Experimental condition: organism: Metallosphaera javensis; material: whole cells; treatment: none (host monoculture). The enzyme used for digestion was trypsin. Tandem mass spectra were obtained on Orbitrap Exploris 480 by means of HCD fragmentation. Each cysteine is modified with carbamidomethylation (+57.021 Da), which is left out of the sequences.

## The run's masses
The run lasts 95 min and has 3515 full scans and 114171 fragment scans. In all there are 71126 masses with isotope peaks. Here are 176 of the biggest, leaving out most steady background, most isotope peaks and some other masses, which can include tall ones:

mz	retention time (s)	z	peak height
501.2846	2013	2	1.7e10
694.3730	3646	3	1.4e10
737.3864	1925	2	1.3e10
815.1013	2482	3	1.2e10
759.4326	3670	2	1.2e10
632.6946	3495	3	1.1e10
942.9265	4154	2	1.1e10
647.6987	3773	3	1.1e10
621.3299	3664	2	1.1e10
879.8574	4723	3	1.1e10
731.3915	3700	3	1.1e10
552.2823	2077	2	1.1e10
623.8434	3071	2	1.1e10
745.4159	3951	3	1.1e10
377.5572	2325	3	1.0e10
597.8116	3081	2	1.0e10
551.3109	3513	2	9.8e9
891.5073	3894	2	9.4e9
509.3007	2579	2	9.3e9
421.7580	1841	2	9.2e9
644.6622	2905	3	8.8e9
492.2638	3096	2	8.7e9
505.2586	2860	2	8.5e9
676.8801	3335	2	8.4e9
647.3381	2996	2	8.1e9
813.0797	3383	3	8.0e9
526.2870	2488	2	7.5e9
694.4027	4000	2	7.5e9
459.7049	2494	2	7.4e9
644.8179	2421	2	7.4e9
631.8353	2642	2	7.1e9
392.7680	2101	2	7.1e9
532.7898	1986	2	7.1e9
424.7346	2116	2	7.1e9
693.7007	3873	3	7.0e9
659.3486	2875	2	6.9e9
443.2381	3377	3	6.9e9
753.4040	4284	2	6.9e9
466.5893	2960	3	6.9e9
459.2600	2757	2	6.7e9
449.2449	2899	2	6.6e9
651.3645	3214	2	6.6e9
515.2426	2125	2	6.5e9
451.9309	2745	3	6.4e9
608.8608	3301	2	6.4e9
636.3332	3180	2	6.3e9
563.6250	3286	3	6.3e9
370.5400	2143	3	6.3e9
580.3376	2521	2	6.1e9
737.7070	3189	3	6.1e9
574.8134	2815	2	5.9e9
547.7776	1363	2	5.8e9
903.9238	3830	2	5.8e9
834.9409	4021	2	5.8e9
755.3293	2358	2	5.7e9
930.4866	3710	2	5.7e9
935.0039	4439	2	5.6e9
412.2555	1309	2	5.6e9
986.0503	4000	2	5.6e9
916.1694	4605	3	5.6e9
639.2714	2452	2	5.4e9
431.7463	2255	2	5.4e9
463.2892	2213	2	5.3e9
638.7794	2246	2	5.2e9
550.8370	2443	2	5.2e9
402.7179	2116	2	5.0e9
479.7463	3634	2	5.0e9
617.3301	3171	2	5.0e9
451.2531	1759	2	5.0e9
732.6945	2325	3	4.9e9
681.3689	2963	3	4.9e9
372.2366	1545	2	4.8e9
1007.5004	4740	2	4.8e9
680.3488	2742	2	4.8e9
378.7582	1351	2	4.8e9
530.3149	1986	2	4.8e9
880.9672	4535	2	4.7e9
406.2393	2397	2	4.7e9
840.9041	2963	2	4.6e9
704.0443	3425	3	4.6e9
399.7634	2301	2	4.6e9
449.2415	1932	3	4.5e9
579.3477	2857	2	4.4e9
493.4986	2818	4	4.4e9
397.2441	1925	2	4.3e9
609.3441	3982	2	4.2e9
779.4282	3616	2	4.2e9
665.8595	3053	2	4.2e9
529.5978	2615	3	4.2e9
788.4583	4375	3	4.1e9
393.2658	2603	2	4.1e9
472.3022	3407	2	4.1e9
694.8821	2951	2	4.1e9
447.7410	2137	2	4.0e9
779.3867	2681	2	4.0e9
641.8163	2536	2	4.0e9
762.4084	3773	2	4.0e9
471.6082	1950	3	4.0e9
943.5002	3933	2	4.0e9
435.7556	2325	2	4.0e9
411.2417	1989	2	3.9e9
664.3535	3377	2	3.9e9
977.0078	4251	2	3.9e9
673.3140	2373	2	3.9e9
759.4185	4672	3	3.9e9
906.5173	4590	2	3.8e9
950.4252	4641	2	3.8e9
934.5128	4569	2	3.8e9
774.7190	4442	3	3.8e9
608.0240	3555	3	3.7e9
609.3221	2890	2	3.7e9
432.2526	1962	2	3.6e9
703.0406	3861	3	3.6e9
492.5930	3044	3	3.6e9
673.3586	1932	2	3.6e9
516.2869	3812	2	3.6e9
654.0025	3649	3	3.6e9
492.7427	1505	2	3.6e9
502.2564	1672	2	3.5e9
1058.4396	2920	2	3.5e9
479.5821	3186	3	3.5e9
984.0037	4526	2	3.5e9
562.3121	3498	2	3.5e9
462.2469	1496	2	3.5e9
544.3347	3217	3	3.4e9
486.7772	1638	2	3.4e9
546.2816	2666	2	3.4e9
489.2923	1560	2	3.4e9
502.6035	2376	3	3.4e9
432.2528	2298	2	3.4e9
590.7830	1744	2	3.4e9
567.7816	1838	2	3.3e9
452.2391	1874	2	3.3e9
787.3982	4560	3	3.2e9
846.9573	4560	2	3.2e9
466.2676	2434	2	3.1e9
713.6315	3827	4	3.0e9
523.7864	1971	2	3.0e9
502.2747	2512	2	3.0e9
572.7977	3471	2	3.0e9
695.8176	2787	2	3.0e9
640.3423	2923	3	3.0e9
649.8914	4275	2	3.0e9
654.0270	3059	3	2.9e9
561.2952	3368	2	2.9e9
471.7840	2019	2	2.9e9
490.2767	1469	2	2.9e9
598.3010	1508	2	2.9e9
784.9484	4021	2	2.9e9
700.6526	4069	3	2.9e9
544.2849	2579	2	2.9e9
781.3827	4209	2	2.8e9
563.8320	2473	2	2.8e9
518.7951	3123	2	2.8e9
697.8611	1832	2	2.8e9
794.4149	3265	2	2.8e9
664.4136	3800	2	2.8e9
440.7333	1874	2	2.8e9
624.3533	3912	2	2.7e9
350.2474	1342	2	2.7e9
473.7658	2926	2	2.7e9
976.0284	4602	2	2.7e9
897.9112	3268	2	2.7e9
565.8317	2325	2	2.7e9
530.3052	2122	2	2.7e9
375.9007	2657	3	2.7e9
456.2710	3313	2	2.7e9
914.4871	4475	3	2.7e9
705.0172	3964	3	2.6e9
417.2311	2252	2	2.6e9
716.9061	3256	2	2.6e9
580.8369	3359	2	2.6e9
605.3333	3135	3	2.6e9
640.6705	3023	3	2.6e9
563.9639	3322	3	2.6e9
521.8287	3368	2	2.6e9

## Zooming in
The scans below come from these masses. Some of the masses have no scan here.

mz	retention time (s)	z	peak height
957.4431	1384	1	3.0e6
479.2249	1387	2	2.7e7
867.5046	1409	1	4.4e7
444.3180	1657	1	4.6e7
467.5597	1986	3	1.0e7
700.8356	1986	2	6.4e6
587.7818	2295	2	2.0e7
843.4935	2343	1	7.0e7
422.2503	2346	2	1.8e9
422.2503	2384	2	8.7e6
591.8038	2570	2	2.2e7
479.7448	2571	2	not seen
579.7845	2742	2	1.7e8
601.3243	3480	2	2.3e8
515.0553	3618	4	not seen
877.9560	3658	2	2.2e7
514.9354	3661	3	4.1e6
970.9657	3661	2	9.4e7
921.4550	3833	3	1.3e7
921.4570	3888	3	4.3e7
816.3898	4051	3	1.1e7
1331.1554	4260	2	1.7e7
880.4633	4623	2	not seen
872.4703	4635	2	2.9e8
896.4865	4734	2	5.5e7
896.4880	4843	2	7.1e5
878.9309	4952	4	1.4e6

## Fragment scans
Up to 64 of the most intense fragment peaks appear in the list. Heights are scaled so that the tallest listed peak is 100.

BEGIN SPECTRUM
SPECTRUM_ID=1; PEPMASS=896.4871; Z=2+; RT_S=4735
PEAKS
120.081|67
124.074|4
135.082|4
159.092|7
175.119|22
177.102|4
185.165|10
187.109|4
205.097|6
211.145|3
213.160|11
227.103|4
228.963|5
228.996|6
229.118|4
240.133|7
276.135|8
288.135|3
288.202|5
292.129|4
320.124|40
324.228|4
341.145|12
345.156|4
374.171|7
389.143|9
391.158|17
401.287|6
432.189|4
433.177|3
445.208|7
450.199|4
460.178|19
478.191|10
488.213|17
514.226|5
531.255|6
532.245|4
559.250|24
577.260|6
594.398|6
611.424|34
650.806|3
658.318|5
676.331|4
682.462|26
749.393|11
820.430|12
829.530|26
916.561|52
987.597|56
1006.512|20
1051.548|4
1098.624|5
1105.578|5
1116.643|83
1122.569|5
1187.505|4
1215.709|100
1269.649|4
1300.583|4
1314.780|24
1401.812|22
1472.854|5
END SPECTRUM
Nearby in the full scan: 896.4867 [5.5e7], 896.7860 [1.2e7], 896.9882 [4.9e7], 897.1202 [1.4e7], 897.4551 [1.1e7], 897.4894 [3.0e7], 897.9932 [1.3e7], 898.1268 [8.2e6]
Peptide matches:
#1 N(+0.98)GFASVVEASFAPILIR [99%]
Peaks accounted for: [(175.119, "y1 +R"), (288.202, "y2 +I"), (401.287, "y3 +L"), (611.424, "y5 +PI"), (682.462, "y6 +A"), (829.530, "y7 +F"), (916.561, "y8 +S"), (987.597, "y9 +A"), (1116.643, "y10 +E"), (1215.709, "y11 +V"), (1314.780, "y12 +V"), (1401.812, "y13 +S"), (1472.854, "y14 +A"), (320.124, "b3 +N(+0.98)GF"), (391.158, "b4 +A"), (478.191, "b5 +S"), (577.260, "b6 +V"), (676.331, "b7 +V"), (594.398, "y5-NH3"), (1098.624, "y10-H2O"), (460.178, "b5-H2O"), (559.250, "b6-H2O"), (658.318, "b7-H2O"), (292.129, "a3"), (450.199, "a5"), (177.102, "GF-CO internal"), (187.109, "SV internal"), (205.097, "GF internal"), (211.145, "PI internal"), (229.118, "VE internal"), (276.135, "GFA internal"), (324.228, "PIL internal"), (120.081, "immonium F")]

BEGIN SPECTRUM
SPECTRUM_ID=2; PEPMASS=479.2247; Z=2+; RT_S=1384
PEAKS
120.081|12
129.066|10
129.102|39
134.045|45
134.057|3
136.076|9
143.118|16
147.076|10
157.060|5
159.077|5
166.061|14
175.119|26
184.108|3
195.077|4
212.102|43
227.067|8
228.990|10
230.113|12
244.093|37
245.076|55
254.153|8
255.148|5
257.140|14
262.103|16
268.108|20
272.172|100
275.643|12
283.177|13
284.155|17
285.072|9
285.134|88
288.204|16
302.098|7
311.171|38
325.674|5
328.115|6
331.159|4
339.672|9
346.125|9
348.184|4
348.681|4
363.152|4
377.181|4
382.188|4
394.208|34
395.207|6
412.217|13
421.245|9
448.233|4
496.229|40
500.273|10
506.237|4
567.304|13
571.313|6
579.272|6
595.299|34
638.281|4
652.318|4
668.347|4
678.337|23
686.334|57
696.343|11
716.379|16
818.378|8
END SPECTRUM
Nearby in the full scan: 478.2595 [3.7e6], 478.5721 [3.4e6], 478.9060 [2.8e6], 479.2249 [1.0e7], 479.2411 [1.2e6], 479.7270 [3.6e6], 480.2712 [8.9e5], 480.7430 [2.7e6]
Peptide matches:
#1 FHPNVTQD [99%]
Peaks accounted for: [(134.045, "y1 +D"), (262.103, "y2 +Q"), (363.152, "y3 +T"), (285.134, "b2 +FH"), (382.188, "b3 +P"), (496.229, "b4 +N"), (595.299, "b5 +V"), (696.343, "b6 +T"), (348.681, "b6++"), (244.093, "y2-H2O"), (245.076, "y2-NH3"), (346.125, "y3-NH3"), (678.337, "b6-H2O"), (339.672, "b6-H2O++"), (257.140, "a2"), (567.304, "a5"), (668.347, "a6"), (311.171, "PNV internal"), (412.217, "PNVT internal"), (448.233, "HPNV internal"), (120.081, "immonium F")]

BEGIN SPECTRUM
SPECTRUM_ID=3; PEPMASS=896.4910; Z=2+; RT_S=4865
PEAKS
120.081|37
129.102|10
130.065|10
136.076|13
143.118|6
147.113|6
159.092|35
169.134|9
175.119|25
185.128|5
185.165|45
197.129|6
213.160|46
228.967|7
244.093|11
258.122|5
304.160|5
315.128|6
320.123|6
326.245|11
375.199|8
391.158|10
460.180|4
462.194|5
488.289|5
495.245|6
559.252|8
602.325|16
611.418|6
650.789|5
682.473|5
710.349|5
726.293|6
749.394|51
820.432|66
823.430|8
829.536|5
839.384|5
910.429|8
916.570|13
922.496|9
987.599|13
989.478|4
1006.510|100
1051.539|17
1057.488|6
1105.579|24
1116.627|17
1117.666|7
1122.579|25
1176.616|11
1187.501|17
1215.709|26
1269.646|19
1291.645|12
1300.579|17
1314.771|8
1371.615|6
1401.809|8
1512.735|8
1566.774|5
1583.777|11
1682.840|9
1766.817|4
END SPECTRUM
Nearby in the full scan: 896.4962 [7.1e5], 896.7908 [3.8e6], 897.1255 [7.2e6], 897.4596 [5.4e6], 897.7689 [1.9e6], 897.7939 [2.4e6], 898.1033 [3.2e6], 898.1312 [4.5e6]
Same precursor as scan 1, but 2 min later. The peaks in common include that scan's y6, y7, y8, y9, y10, y11, y12 and y13.
Peptide matches:
#1 N(+0.98)GFASVVEASFAPILIR [90%]
Peaks accounted for: [(175.119, "y1 +R"), (611.418, "y5"), (682.473, "y6 +A"), (829.536, "y7 +F"), (916.570, "y8 +S"), (987.599, "y9 +A"), (1116.627, "y10 +E"), (1215.709, "y11 +V"), (1314.771, "y12 +V"), (1401.809, "y13 +S"), (320.123, "b3 +N(+0.98)GF"), (391.158, "b4 +A"), (460.180, "b5-H2O"), (559.252, "b6-H2O"), (120.081, "immonium F")]

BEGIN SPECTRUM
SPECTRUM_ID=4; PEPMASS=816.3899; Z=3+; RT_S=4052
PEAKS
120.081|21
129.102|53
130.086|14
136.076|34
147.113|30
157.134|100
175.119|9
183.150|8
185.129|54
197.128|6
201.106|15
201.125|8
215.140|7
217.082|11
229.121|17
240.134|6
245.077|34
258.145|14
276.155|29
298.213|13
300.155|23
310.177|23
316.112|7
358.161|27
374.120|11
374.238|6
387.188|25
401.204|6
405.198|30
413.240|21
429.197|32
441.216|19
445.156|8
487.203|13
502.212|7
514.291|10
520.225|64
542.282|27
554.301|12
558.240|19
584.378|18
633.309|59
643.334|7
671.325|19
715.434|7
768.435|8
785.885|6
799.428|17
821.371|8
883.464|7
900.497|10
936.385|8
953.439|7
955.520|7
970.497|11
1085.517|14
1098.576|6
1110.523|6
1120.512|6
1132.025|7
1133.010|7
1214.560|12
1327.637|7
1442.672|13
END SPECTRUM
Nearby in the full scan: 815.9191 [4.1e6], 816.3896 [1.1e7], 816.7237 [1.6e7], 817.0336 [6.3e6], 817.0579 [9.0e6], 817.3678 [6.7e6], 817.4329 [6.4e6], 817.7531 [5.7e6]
Peptide matches:
#1 ALDEIDGYKDLEDSDTLLMYK [99%]
Peaks accounted for: [(147.113, "y1 +K"), (310.177, "y2 +Y"), (441.216, "y3 +M"), (554.301, "y4 +L"), (768.435, "y6 +TL"), (883.464, "y7 +D"), (970.497, "y8 +S"), (1085.517, "y9 +D"), (1214.560, "y10 +E"), (1327.637, "y11 +L"), (1442.672, "y12 +D"), (785.885, "y13++ +K"), (953.439, "y16++ +DGY"), (1132.025, "y19++ +DEI"), (185.129, "b2 +AL"), (300.155, "b3 +D"), (429.197, "b4 +E"), (542.282, "b5 +I"), (1120.512, "b10"), (129.102, "y1-H2O"), (130.086, "y1-NH3"), (157.134, "a2"), (401.204, "a4"), (514.291, "a5"), (197.128, "TL-H2O internal"), (201.125, "LD-CO internal"), (215.140, "TL internal"), (217.082, "DT internal"), (229.121, "LD internal"), (245.077, "DE internal"), (358.161, "LDE internal"), (136.076, "immonium Y")]

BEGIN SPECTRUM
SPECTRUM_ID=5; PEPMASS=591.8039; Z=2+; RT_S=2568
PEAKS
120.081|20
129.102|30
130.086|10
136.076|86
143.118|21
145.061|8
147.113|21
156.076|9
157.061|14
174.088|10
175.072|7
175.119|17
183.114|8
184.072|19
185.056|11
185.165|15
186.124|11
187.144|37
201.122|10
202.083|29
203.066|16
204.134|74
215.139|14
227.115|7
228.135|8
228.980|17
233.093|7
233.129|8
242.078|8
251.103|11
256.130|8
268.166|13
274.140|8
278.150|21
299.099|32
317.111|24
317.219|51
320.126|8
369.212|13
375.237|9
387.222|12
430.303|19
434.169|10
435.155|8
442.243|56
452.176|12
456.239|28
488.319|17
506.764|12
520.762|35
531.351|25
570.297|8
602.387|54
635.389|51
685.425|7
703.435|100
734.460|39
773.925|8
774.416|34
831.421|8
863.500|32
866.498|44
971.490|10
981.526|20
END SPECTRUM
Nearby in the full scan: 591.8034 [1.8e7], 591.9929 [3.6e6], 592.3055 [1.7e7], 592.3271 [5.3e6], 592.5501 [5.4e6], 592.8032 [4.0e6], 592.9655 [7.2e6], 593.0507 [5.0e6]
Peptide matches:
#1 GGSDYTATLLGK [99%]
Peaks accounted for: [(147.113, "y1 +K"), (204.134, "y2 +G"), (317.219, "y3 +L"), (430.303, "y4 +L"), (531.351, "y5 +T"), (602.387, "y6 +A"), (703.435, "y7 +T"), (866.498, "y8 +Y"), (981.526, "y9 +D"), (202.083, "b3 +GGS"), (317.111, "b4 +D"), (129.102, "y1-H2O"), (130.086, "y1-NH3"), (186.124, "y2-H2O"), (685.425, "y7-H2O"), (184.072, "b3-H2O"), (299.099, "b4-H2O"), (174.088, "a3"), (145.061, "GS internal"), (175.072, "SD-CO internal"), (185.056, "SD-H2O internal"), (187.144, "TL-CO internal"), (203.066, "SD internal"), (215.139, "TL internal"), (256.130, "TAT-H2O internal"), (274.140, "TAT internal"), (387.222, "TATL internal"), (136.076, "immonium Y")]

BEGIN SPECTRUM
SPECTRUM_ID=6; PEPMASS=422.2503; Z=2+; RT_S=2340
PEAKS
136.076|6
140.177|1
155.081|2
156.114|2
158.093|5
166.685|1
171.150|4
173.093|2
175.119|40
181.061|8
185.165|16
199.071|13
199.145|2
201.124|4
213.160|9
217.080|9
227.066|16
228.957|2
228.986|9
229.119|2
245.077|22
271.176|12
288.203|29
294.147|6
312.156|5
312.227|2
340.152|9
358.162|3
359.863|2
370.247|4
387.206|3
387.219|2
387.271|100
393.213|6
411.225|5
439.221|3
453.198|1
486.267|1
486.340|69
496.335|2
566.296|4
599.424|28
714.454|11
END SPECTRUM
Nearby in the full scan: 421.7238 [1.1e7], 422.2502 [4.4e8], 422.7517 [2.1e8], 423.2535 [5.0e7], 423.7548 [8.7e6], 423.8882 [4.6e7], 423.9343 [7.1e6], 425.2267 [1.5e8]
Peptide matches:
#1 EDLVVIR [99%]
Peaks accounted for: [(175.119, "y1 +R"), (288.203, "y2 +I"), (387.271, "y3 +V"), (486.340, "y4 +V"), (599.424, "y5 +L"), (714.454, "y6 +D"), (245.077, "b2 +ED"), (358.162, "b3 +L"), (158.093, "y1-NH3"), (271.176, "y2-NH3"), (370.247, "y3-NH3"), (227.066, "b2-H2O"), (340.152, "b3-H2O"), (439.221, "b4-H2O"), (217.080, "a2"), (171.150, "VV-CO internal"), (185.165, "LV-CO internal"), (199.145, "VV internal"), (201.124, "DL-CO internal"), (213.160, "LV internal"), (229.119, "DL internal"), (312.227, "LVV internal")]

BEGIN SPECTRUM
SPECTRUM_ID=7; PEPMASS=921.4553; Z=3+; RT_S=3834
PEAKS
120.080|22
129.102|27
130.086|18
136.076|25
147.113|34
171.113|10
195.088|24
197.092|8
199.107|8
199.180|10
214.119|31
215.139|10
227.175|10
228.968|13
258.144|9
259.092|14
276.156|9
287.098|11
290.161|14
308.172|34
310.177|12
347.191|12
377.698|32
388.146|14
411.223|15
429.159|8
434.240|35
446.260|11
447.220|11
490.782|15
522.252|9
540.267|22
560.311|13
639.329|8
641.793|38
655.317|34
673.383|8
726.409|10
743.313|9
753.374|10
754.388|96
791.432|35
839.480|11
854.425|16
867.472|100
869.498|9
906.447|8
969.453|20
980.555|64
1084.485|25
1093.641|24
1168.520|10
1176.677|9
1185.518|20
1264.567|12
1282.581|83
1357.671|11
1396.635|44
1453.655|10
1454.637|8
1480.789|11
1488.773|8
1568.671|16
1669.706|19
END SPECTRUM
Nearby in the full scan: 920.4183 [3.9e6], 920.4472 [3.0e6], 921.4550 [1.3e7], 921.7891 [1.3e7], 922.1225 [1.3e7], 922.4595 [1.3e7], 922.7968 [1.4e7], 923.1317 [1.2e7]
Peptide matches:
#1 HGIPSYVILLTDGNPTDDTNVETYK [99%]
Peaks accounted for: [(147.113, "y1 +K"), (310.177, "y2 +Y"), (411.223, "y3 +T"), (540.267, "y4 +E"), (639.329, "y5 +V"), (753.374, "y6 +N"), (854.425, "y7 +T"), (969.453, "y8 +D"), (1084.485, "y9 +D"), (1185.518, "y10 +T"), (1282.581, "y11 +P"), (641.793, "y11++"), (1396.635, "y12 +N"), (1453.655, "y13 +G"), (1568.671, "y14 +D"), (1669.706, "y15 +T"), (195.088, "b2 +HG"), (308.172, "b3 +I"), (655.317, "b6 +PSY"), (754.388, "b7 +V"), (377.698, "b7++"), (867.472, "b8 +I"), (434.240, "b8++"), (980.555, "b9 +L"), (490.782, "b9++"), (1093.641, "b10 +L"), (1480.789, "b14"), (129.102, "y1-H2O"), (130.086, "y1-NH3"), (522.252, "y4-H2O"), (1264.567, "y11-H2O"), (290.161, "b3-H2O"), (1176.677, "b11-H2O"), (839.480, "a8"), (171.113, "GI internal"), (199.107, "PT internal"), (199.180, "IL-CO internal"), (214.119, "NV internal"), (215.139, "LT internal"), (227.175, "IL internal"), (287.098, "DGN internal"), (388.146, "TDGN internal"), (429.159, "PTDD internal"), (560.311, "PSYVI internal"), (136.076, "immonium Y")]

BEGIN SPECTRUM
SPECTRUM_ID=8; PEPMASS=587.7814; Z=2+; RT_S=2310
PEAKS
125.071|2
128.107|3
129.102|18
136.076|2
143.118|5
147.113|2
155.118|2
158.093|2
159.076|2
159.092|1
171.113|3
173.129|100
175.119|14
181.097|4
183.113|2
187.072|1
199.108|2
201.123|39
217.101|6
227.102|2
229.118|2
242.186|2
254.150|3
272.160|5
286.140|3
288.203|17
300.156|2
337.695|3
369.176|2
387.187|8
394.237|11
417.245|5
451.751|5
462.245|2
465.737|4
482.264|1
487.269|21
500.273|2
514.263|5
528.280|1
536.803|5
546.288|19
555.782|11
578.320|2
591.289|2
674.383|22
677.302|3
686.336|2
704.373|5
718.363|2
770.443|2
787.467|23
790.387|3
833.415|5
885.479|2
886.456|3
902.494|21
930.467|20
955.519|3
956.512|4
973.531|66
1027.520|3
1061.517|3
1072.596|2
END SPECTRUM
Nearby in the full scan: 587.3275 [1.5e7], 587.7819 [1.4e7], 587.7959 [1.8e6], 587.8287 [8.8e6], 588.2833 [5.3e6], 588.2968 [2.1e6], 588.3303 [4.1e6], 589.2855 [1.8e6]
Peptide matches:
#1 M(+15.99)PPELETWR [90%]
Peaks accounted for: [(175.119, "y1 +R"), (462.245, "y3 +TW"), (591.289, "y4 +E"), (704.373, "y5 +L"), (833.415, "y6 +E"), (930.467, "y7 +P"), (465.737, "y7++"), (1027.520, "y8 +P"), (514.263, "y8++"), (158.093, "y1-NH3"), (181.097, "b2-CH4SO"), (217.101, "a2"), (555.782, "parent-CH4SO++"), (159.092, "immonium W")]

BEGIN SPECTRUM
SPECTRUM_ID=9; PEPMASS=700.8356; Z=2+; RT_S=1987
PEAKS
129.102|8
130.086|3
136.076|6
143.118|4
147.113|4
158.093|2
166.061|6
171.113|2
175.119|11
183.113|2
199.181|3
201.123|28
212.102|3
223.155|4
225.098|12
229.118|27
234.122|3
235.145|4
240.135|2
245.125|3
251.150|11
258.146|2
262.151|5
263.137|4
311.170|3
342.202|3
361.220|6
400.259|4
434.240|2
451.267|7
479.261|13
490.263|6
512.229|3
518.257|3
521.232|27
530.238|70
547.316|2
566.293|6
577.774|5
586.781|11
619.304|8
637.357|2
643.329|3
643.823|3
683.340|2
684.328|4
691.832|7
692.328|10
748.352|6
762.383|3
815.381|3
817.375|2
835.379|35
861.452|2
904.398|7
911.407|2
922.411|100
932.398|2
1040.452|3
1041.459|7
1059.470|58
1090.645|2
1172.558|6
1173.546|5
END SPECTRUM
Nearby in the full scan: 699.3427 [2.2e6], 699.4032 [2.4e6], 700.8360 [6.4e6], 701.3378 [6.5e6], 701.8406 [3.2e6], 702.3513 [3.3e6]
Peptide matches:
#1 DLIHSSEEEVSR [99%]
Peaks accounted for: [(175.119, "y1 +R"), (262.151, "y2 +S"), (361.220, "y3 +V"), (490.263, "y4 +E"), (619.304, "y5 +E"), (748.352, "y6 +E"), (835.379, "y7 +S"), (922.411, "y8 +S"), (1059.470, "y9 +H"), (530.238, "y9++"), (1172.558, "y10 +I"), (586.781, "y10++"), (643.329, "y11++ +L"), (229.118, "b2 +DL"), (342.202, "b3 +I"), (479.261, "b4 +H"), (566.293, "b5 +S"), (911.407, "b8 +SEE"), (1040.452, "b9 +E"), (158.093, "y1-NH3"), (245.125, "y2-NH3"), (817.375, "y7-H2O"), (904.398, "y8-H2O"), (1041.459, "y9-H2O"), (521.232, "y9-H2O++"), (577.774, "y10-H2O++"), (201.123, "a2"), (451.267, "a4"), (691.832, "parent-H2O++"), (692.328, "parent-NH3++"), (223.155, "IH-CO internal"), (225.098, "HS internal"), (251.150, "IH internal")]

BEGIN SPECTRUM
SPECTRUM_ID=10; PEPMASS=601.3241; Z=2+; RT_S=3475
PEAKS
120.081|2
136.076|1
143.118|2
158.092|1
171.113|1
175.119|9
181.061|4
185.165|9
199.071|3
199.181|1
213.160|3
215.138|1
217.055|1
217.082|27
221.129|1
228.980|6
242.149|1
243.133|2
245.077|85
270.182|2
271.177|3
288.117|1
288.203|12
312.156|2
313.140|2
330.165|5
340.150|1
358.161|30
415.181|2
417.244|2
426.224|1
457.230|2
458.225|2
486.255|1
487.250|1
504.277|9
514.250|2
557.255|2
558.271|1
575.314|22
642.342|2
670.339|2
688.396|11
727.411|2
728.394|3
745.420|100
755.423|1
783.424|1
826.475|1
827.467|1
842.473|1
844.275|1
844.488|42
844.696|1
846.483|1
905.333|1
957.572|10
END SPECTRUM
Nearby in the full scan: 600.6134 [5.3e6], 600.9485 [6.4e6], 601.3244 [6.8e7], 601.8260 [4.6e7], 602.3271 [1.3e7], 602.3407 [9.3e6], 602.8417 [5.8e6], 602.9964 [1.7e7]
Peptide matches:
#1 DELVGLASEIR [99%]
Peaks accounted for: [(175.119, "y1 +R"), (288.203, "y2 +I"), (417.244, "y3 +E"), (504.277, "y4 +S"), (575.314, "y5 +A"), (688.396, "y6 +L"), (745.420, "y7 +G"), (844.488, "y8 +V"), (957.572, "y9 +L"), (245.077, "b2 +DE"), (358.161, "b3 +L"), (457.230, "b4 +V"), (514.250, "b5 +G"), (158.092, "y1-NH3"), (271.177, "y2-NH3"), (487.250, "y4-NH3"), (727.411, "y7-H2O"), (728.394, "y7-NH3"), (826.475, "y8-H2O"), (827.467, "y8-NH3"), (340.150, "b3-H2O"), (217.082, "a2"), (330.165, "a3"), (486.255, "a5"), (143.118, "GL-CO internal"), (171.113, "GL internal"), (185.165, "LV-CO internal"), (213.160, "LV internal"), (215.138, "EL-CO internal"), (242.149, "GLA internal"), (243.133, "EL internal"), (270.182, "LVG internal"), (288.117, "ASE internal")]

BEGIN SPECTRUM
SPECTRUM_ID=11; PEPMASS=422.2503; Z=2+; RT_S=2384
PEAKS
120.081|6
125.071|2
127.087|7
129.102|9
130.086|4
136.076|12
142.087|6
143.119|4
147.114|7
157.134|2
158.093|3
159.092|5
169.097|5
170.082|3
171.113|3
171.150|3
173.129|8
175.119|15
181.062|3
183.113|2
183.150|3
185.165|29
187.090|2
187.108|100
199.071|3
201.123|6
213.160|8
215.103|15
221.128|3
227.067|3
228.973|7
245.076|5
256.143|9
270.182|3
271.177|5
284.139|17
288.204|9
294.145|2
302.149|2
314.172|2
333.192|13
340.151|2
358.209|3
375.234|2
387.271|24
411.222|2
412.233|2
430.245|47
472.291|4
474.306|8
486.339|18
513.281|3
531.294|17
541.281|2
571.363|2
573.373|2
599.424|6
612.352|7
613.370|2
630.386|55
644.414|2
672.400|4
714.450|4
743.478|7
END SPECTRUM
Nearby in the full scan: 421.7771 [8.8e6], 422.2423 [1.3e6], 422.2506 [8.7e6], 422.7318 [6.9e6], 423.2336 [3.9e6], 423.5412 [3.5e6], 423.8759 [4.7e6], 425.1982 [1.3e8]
Same precursor as scan 6. Shared peaks include that scan's b2, y1, y2, y3, y4, y5 and y6.
Peptide matches:
#1 EDLVVIR [99%]
Peaks accounted for: [(175.119, "y1 +R"), (288.204, "y2 +I"), (387.271, "y3 +V"), (486.339, "y4 +V"), (599.424, "y5 +L"), (714.450, "y6 +D"), (245.076, "b2 +ED"), (158.093, "y1-NH3"), (271.177, "y2-NH3"), (227.067, "b2-H2O"), (340.151, "b3-H2O")]

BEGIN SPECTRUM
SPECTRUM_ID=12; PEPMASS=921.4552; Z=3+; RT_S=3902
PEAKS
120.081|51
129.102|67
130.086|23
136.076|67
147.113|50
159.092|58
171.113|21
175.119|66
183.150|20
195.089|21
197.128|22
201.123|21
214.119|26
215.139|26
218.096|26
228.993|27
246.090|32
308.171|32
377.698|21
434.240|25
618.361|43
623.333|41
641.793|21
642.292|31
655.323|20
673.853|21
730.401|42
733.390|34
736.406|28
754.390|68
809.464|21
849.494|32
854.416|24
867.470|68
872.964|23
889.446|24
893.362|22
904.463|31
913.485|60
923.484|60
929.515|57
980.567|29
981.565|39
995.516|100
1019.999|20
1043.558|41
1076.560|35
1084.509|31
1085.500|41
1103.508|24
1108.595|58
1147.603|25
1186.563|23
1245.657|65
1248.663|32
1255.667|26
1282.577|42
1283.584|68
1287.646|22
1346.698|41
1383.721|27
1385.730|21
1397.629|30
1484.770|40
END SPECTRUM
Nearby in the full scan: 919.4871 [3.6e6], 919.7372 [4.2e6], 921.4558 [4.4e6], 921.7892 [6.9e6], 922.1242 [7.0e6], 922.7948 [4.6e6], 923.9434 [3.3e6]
Same precursor as scan 7. Shared peaks include scan 7's b7++, b8, b8++, b9, y1, y7, y11 and y11++.
Peptide matches:
#1 HGIPSYVILLTDGNPTDDTNVETYK [90%]
Peaks accounted for: [(147.113, "y1 +K"), (854.416, "y7"), (1282.577, "y11"), (641.793, "y11++"), (195.089, "b2 +HG"), (308.171, "b3 +I"), (655.323, "b6 +PSY"), (754.390, "b7 +V"), (377.698, "b7++"), (867.470, "b8 +I"), (434.240, "b8++"), (980.567, "b9 +L"), (129.102, "y1-H2O"), (130.086, "y1-NH3"), (136.076, "immonium Y"), (642.292, "y11++ iso1")]

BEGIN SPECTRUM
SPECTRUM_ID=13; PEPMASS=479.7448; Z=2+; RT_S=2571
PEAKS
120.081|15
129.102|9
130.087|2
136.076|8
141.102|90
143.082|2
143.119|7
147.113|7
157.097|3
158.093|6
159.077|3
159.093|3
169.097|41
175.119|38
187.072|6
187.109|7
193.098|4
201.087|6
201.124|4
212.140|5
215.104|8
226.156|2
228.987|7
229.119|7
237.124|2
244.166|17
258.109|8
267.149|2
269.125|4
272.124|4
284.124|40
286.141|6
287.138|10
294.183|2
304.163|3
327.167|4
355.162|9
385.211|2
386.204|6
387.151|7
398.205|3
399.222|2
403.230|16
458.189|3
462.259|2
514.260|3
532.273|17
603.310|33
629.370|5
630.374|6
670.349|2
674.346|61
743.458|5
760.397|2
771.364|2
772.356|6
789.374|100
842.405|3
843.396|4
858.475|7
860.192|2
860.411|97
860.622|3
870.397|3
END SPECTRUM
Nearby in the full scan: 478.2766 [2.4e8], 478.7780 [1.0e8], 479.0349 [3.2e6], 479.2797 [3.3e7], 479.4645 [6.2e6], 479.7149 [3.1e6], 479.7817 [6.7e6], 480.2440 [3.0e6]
Peptide matches: no reliable match

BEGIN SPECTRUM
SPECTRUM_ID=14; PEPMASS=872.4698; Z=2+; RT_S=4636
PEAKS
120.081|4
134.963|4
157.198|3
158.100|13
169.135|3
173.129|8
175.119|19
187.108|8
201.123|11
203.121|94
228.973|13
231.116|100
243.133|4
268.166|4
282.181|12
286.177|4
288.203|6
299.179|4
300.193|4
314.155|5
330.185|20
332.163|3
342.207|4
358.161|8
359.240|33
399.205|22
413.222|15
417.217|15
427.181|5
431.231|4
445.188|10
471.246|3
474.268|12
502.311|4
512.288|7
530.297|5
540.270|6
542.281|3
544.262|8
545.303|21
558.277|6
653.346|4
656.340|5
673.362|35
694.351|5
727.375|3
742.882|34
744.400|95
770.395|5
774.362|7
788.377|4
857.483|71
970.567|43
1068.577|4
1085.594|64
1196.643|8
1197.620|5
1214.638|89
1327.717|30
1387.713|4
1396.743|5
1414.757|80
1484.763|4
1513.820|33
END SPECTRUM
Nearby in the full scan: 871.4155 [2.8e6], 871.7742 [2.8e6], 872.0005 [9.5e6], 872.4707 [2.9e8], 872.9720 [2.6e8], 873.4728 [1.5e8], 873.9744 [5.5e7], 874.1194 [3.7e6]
Peptide matches:
#1 MVVSLEDLLAQADALR [99%]
Peaks accounted for: [(175.119, "y1 +R"), (288.203, "y2 +L"), (359.240, "y3 +A"), (474.268, "y4 +D"), (545.303, "y5 +A"), (673.362, "y6 +Q"), (744.400, "y7 +A"), (857.483, "y8 +L"), (970.567, "y9 +L"), (1085.594, "y10 +D"), (1214.638, "y11 +E"), (1327.717, "y12 +L"), (1414.757, "y13 +S"), (1513.820, "y14 +V"), (231.116, "b2 +MV"), (330.185, "b3 +V"), (417.217, "b4 +S"), (530.297, "b5 +L"), (774.362, "b7 +ED"), (656.340, "y6-NH3"), (727.375, "y7-NH3"), (1068.577, "y10-NH3"), (1197.620, "y11-NH3"), (1396.743, "y13-H2O"), (399.205, "b4-H2O"), (512.288, "b5-H2O"), (203.121, "a2"), (173.129, "SL-CO internal"), (187.108, "VS internal"), (201.123, "SL internal"), (243.133, "LE internal"), (268.166, "VVS-H2O internal"), (282.181, "VSL-H2O internal"), (286.177, "VVS internal"), (300.193, "VSL internal"), (358.161, "LED internal"), (471.246, "LEDL internal")]

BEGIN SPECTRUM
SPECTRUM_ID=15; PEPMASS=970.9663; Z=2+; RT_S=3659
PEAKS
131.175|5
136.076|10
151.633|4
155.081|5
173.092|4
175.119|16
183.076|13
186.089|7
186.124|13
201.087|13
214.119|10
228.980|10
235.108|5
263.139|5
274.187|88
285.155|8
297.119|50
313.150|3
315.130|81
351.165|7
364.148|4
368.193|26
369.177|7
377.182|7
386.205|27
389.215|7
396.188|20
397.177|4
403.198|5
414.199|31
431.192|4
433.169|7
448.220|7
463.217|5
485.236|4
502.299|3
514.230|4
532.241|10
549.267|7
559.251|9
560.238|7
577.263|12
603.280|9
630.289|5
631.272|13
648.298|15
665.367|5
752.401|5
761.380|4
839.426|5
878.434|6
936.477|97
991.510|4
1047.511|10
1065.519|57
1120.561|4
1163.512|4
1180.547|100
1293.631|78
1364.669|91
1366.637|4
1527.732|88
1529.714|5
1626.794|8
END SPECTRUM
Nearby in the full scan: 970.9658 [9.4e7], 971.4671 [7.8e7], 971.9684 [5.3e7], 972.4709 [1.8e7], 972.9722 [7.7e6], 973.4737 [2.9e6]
Peptide matches:
#1 EANVYAIDEPSSYLDVR [99%]
Peaks accounted for: [(175.119, "y1 +R"), (274.187, "y2 +V"), (389.215, "y3 +D"), (502.299, "y4 +L"), (665.367, "y5 +Y"), (839.426, "y7 +SS"), (936.477, "y8 +P"), (1065.519, "y9 +E"), (1180.547, "y10 +D"), (1293.631, "y11 +I"), (1364.669, "y12 +A"), (1527.732, "y13 +Y"), (1626.794, "y14 +V"), (201.087, "b2 +EA"), (315.130, "b3 +N"), (414.199, "b4 +V"), (577.263, "b5 +Y"), (648.298, "b6 +A"), (761.380, "b7 +I"), (1047.511, "y9-H2O"), (1163.512, "y10-NH3"), (183.076, "b2-H2O"), (297.119, "b3-H2O"), (396.188, "b4-H2O"), (559.251, "b5-H2O"), (560.238, "b5-NH3"), (630.289, "b6-H2O"), (631.272, "b6-NH3"), (173.092, "a2"), (386.205, "a4"), (549.267, "a5"), (186.089, "AN internal"), (186.124, "NV-CO internal"), (214.119, "NV internal"), (235.108, "YA internal"), (263.139, "VY internal"), (285.155, "ANV internal"), (377.182, "NVY internal"), (448.220, "ANVY internal"), (463.217, "YAID internal"), (136.076, "immonium Y")]

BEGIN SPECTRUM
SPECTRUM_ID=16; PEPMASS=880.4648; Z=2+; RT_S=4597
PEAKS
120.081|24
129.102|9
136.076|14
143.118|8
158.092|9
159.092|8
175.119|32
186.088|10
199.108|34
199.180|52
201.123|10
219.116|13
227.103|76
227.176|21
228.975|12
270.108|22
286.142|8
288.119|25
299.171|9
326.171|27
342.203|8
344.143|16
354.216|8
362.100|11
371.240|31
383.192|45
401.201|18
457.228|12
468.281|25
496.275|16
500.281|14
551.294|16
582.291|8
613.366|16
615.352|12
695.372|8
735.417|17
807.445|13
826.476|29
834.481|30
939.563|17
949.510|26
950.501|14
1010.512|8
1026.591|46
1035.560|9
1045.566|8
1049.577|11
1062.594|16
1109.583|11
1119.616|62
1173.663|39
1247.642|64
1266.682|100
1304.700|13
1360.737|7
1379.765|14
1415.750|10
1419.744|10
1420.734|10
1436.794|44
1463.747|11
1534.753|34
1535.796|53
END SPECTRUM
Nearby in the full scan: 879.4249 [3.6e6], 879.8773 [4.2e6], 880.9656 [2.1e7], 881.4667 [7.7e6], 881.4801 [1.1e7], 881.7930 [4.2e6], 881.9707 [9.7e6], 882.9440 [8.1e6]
Peptide matches:
#1 M(+15.99)VVSLEDLLAQADALR [60%]
#2 other [40%]
Peaks accounted for: [(175.119, "y1 +R"), (158.092, "y1-NH3"), (219.116, "a2")]

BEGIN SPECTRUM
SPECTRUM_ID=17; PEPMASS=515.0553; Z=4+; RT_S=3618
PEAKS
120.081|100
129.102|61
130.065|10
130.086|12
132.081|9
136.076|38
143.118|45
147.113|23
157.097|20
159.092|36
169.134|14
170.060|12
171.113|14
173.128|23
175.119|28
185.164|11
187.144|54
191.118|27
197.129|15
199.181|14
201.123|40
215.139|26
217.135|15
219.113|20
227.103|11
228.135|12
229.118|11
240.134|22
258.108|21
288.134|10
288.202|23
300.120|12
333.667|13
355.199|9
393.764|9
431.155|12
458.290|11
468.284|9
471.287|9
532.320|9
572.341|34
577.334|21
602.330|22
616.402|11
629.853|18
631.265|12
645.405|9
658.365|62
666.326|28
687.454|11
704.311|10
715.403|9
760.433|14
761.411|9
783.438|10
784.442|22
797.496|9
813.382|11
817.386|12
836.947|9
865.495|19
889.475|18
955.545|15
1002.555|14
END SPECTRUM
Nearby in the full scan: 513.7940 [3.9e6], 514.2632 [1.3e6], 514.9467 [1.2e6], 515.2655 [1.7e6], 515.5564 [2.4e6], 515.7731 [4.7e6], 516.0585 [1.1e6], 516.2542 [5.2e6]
Peptide matches:
#1 ITIPEKIFLLEDLQTRK [99%]
Peaks accounted for: [(147.113, "y1 +K"), (532.320, "y4 +QTR"), (645.405, "y5 +L"), (760.433, "y6 +D"), (889.475, "y7 +E"), (1002.555, "y8 +L"), (865.495, "y14++"), (577.334, "y14+++"), (215.139, "b2 +IT"), (129.102, "y1-H2O"), (130.086, "y1-NH3"), (197.129, "b2-H2O"), (187.144, "a2"), (355.199, "PEK internal"), (468.284, "IPEK internal"), (120.081, "immonium F")]

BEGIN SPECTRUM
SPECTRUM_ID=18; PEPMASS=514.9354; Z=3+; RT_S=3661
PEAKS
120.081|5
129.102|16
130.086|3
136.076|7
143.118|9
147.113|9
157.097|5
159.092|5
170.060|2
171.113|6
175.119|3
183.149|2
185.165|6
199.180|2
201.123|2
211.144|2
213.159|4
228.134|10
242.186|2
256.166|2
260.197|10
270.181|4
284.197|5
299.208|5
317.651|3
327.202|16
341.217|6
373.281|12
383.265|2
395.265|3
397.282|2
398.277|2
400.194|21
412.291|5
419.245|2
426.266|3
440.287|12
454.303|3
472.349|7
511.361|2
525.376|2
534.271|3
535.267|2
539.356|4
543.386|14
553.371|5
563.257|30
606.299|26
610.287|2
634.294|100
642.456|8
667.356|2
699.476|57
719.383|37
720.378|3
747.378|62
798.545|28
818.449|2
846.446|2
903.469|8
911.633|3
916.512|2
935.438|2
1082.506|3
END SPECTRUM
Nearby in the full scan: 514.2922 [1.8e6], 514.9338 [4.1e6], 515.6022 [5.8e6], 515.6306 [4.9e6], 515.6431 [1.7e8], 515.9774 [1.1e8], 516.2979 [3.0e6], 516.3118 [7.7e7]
Peptide matches:
#1 IPIHFNTWDMIR [75%]
#2 other [25%]
Peaks accounted for: [(175.119, "y1 +R"), (419.245, "y3 +MI"), (534.271, "y4 +D"), (935.438, "y7 +NTW"), (1082.506, "y8 +F"), (610.287, "y9++ +H"), (211.144, "b2 +IP"), (183.149, "a2"), (120.081, "immonium F"), (159.092, "immonium W")]

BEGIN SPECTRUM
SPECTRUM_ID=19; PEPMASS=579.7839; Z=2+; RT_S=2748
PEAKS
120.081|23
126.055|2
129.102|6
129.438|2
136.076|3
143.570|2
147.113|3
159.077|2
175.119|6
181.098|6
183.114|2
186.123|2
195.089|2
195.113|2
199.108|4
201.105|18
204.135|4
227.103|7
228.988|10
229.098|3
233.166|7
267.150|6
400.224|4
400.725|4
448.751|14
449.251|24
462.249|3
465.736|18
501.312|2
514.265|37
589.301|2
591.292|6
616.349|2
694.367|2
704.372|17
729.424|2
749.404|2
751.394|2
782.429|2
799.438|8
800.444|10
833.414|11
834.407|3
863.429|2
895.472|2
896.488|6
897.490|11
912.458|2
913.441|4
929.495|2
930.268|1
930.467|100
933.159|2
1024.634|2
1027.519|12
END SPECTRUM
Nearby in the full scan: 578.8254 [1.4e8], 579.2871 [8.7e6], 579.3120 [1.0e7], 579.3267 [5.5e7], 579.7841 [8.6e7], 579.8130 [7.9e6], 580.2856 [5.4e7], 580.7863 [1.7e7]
Relative to scan 8, the neutral mass is about 15.99 Da lighter. The peaks in common include scan 8's y3, y4, y5, y6, y7, y7++, y8 and y8++.
Peptide matches:
#1 MPPELETWR [99%]
Peaks accounted for: [(175.119, "y1 +R"), (462.249, "y3 +TW"), (591.292, "y4 +E"), (704.372, "y5 +L"), (833.414, "y6 +E"), (930.467, "y7 +P"), (465.736, "y7++"), (1027.519, "y8 +P"), (514.265, "y8++"), (229.098, "b2 +MP"), (912.458, "y7-H2O"), (913.441, "y7-NH3"), (201.105, "a2"), (195.113, "PP internal"), (199.108, "PE-CO internal"), (227.103, "PE internal")]

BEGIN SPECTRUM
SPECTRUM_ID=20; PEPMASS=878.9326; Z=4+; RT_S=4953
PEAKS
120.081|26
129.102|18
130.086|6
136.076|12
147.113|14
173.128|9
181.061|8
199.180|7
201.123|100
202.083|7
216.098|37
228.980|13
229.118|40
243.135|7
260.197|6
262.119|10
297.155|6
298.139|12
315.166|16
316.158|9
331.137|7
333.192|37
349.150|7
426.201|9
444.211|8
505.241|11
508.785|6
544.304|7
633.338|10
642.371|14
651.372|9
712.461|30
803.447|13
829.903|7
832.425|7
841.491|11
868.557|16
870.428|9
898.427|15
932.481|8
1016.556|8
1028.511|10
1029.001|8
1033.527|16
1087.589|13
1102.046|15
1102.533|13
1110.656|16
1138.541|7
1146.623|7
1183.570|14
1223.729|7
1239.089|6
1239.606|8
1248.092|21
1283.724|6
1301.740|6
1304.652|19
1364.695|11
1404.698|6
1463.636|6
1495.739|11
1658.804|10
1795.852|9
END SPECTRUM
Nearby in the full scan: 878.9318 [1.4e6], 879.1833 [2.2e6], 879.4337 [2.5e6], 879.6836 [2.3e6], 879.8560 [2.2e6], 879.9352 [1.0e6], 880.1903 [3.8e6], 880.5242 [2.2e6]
Peptide matches: no reliable match

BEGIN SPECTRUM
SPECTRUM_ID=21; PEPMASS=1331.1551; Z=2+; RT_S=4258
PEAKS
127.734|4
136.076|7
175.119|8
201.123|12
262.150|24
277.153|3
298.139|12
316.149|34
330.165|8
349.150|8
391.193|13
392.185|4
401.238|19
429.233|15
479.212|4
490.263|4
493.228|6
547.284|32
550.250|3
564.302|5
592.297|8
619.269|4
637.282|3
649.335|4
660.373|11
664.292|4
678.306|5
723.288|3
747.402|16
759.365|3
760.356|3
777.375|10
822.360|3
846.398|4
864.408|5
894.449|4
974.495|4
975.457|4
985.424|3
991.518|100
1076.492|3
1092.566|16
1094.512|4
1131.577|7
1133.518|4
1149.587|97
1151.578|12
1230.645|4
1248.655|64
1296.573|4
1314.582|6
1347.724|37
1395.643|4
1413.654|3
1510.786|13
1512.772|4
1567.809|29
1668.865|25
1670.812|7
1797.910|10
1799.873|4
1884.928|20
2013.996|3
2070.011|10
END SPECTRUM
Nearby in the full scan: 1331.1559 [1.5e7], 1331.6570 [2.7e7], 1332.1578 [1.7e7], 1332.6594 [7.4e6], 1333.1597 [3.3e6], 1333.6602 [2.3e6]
Peptide matches:
#1 VTDIYGQSETGYVVGTPFSLGVESR [99%]
Peaks accounted for: [(175.119, "y1 +R"), (262.150, "y2 +S"), (391.193, "y3 +E"), (490.263, "y4 +V"), (547.284, "y5 +G"), (747.402, "y7 +SL"), (991.518, "y9 +PF"), (1092.566, "y10 +T"), (1149.587, "y11 +G"), (1248.655, "y12 +V"), (1347.724, "y13 +V"), (1510.786, "y14 +Y"), (1567.809, "y15 +G"), (1668.865, "y16 +T"), (1797.910, "y17 +E"), (1884.928, "y18 +S"), (2070.011, "y20 +GQ"), (201.123, "b2 +VT"), (316.149, "b3 +D"), (429.233, "b4 +I"), (592.297, "b5 +Y"), (777.375, "b7 +GQ"), (864.408, "b8 +S"), (1314.582, "b12"), (1413.654, "b13 +V"), (974.495, "y9-NH3"), (1131.577, "y11-H2O"), (1230.645, "y12-H2O"), (298.139, "b3-H2O"), (759.365, "b7-H2O"), (760.356, "b7-NH3"), (846.398, "b8-H2O"), (1076.492, "b10-H2O"), (1133.518, "b11-H2O"), (1296.573, "b12-H2O"), (1395.643, "b13-H2O"), (401.238, "a4"), (564.302, "a5"), (277.153, "IY internal"), (330.165, "TDI internal"), (349.150, "YGQ internal"), (493.228, "TDIY internal"), (136.076, "immonium Y")]

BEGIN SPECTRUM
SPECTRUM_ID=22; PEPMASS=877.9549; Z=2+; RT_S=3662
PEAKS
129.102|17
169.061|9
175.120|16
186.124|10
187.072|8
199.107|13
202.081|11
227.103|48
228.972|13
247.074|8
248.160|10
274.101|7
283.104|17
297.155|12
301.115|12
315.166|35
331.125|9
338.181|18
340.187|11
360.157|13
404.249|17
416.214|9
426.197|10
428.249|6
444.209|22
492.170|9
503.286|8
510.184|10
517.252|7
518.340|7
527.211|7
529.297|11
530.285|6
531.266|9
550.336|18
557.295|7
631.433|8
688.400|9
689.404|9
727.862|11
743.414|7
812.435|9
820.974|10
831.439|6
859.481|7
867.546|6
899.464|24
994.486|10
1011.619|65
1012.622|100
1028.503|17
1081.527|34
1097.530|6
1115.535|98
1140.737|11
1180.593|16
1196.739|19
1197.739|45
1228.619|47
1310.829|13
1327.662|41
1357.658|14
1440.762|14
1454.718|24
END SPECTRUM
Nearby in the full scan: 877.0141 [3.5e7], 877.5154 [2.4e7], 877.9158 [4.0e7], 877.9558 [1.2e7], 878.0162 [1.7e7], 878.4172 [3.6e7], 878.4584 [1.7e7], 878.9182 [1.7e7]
Peptide matches:
#1 NSLIFVSYQAEGTLGR [99%]
Peaks accounted for: [(175.120, "y1 +R"), (503.286, "y5"), (831.439, "y8 +QAE"), (416.214, "y8++"), (994.486, "y9 +Y"), (1081.527, "y10 +S"), (1180.593, "y11 +V"), (1327.662, "y12 +F"), (1440.762, "y13 +I"), (202.081, "b2 +NS"), (315.166, "b3 +L"), (428.249, "b4 +I"), (812.435, "y15-NH3++"), (297.155, "b3-H2O"), (743.414, "b7-H2O")]

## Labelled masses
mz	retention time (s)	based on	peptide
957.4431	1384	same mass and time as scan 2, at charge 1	FHPNVTQD
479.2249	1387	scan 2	FHPNVTQD
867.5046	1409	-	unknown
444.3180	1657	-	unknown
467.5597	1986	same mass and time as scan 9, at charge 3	DLIHSSEEEVSR
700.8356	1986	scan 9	DLIHSSEEEVSR
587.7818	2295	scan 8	M(+15.99)PPELETWR
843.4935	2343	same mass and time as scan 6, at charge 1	EDLVVIR
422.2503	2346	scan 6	EDLVVIR
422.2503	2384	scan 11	EDLVVIR
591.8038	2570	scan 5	GGSDYTATLLGK
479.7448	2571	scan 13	unknown
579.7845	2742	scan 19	MPPELETWR
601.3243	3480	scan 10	DELVGLASEIR
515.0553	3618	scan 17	ITIPEKIFLLEDLQTRK
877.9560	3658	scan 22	NSLIFVSYQAEGTLGR
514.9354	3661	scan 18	IPIHFNTWDMIR (uncertain)
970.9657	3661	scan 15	EANVYAIDEPSSYLDVR
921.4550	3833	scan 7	HGIPSYVILLTDGNPTDDTNVETYK
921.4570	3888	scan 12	HGIPSYVILLTDGNPTDDTNVETYK
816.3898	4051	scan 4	ALDEIDGYKDLEDSDTLLMYK
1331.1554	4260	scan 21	VTDIYGQSETGYVVGTPFSLGVESR
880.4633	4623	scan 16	M(+15.99)VVSLEDLLAQADALR (uncertain)
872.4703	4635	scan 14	MVVSLEDLLAQADALR
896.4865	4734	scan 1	N(+0.98)GFASVVEASFAPILIR
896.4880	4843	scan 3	N(+0.98)GFASVVEASFAPILIR
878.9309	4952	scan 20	unknown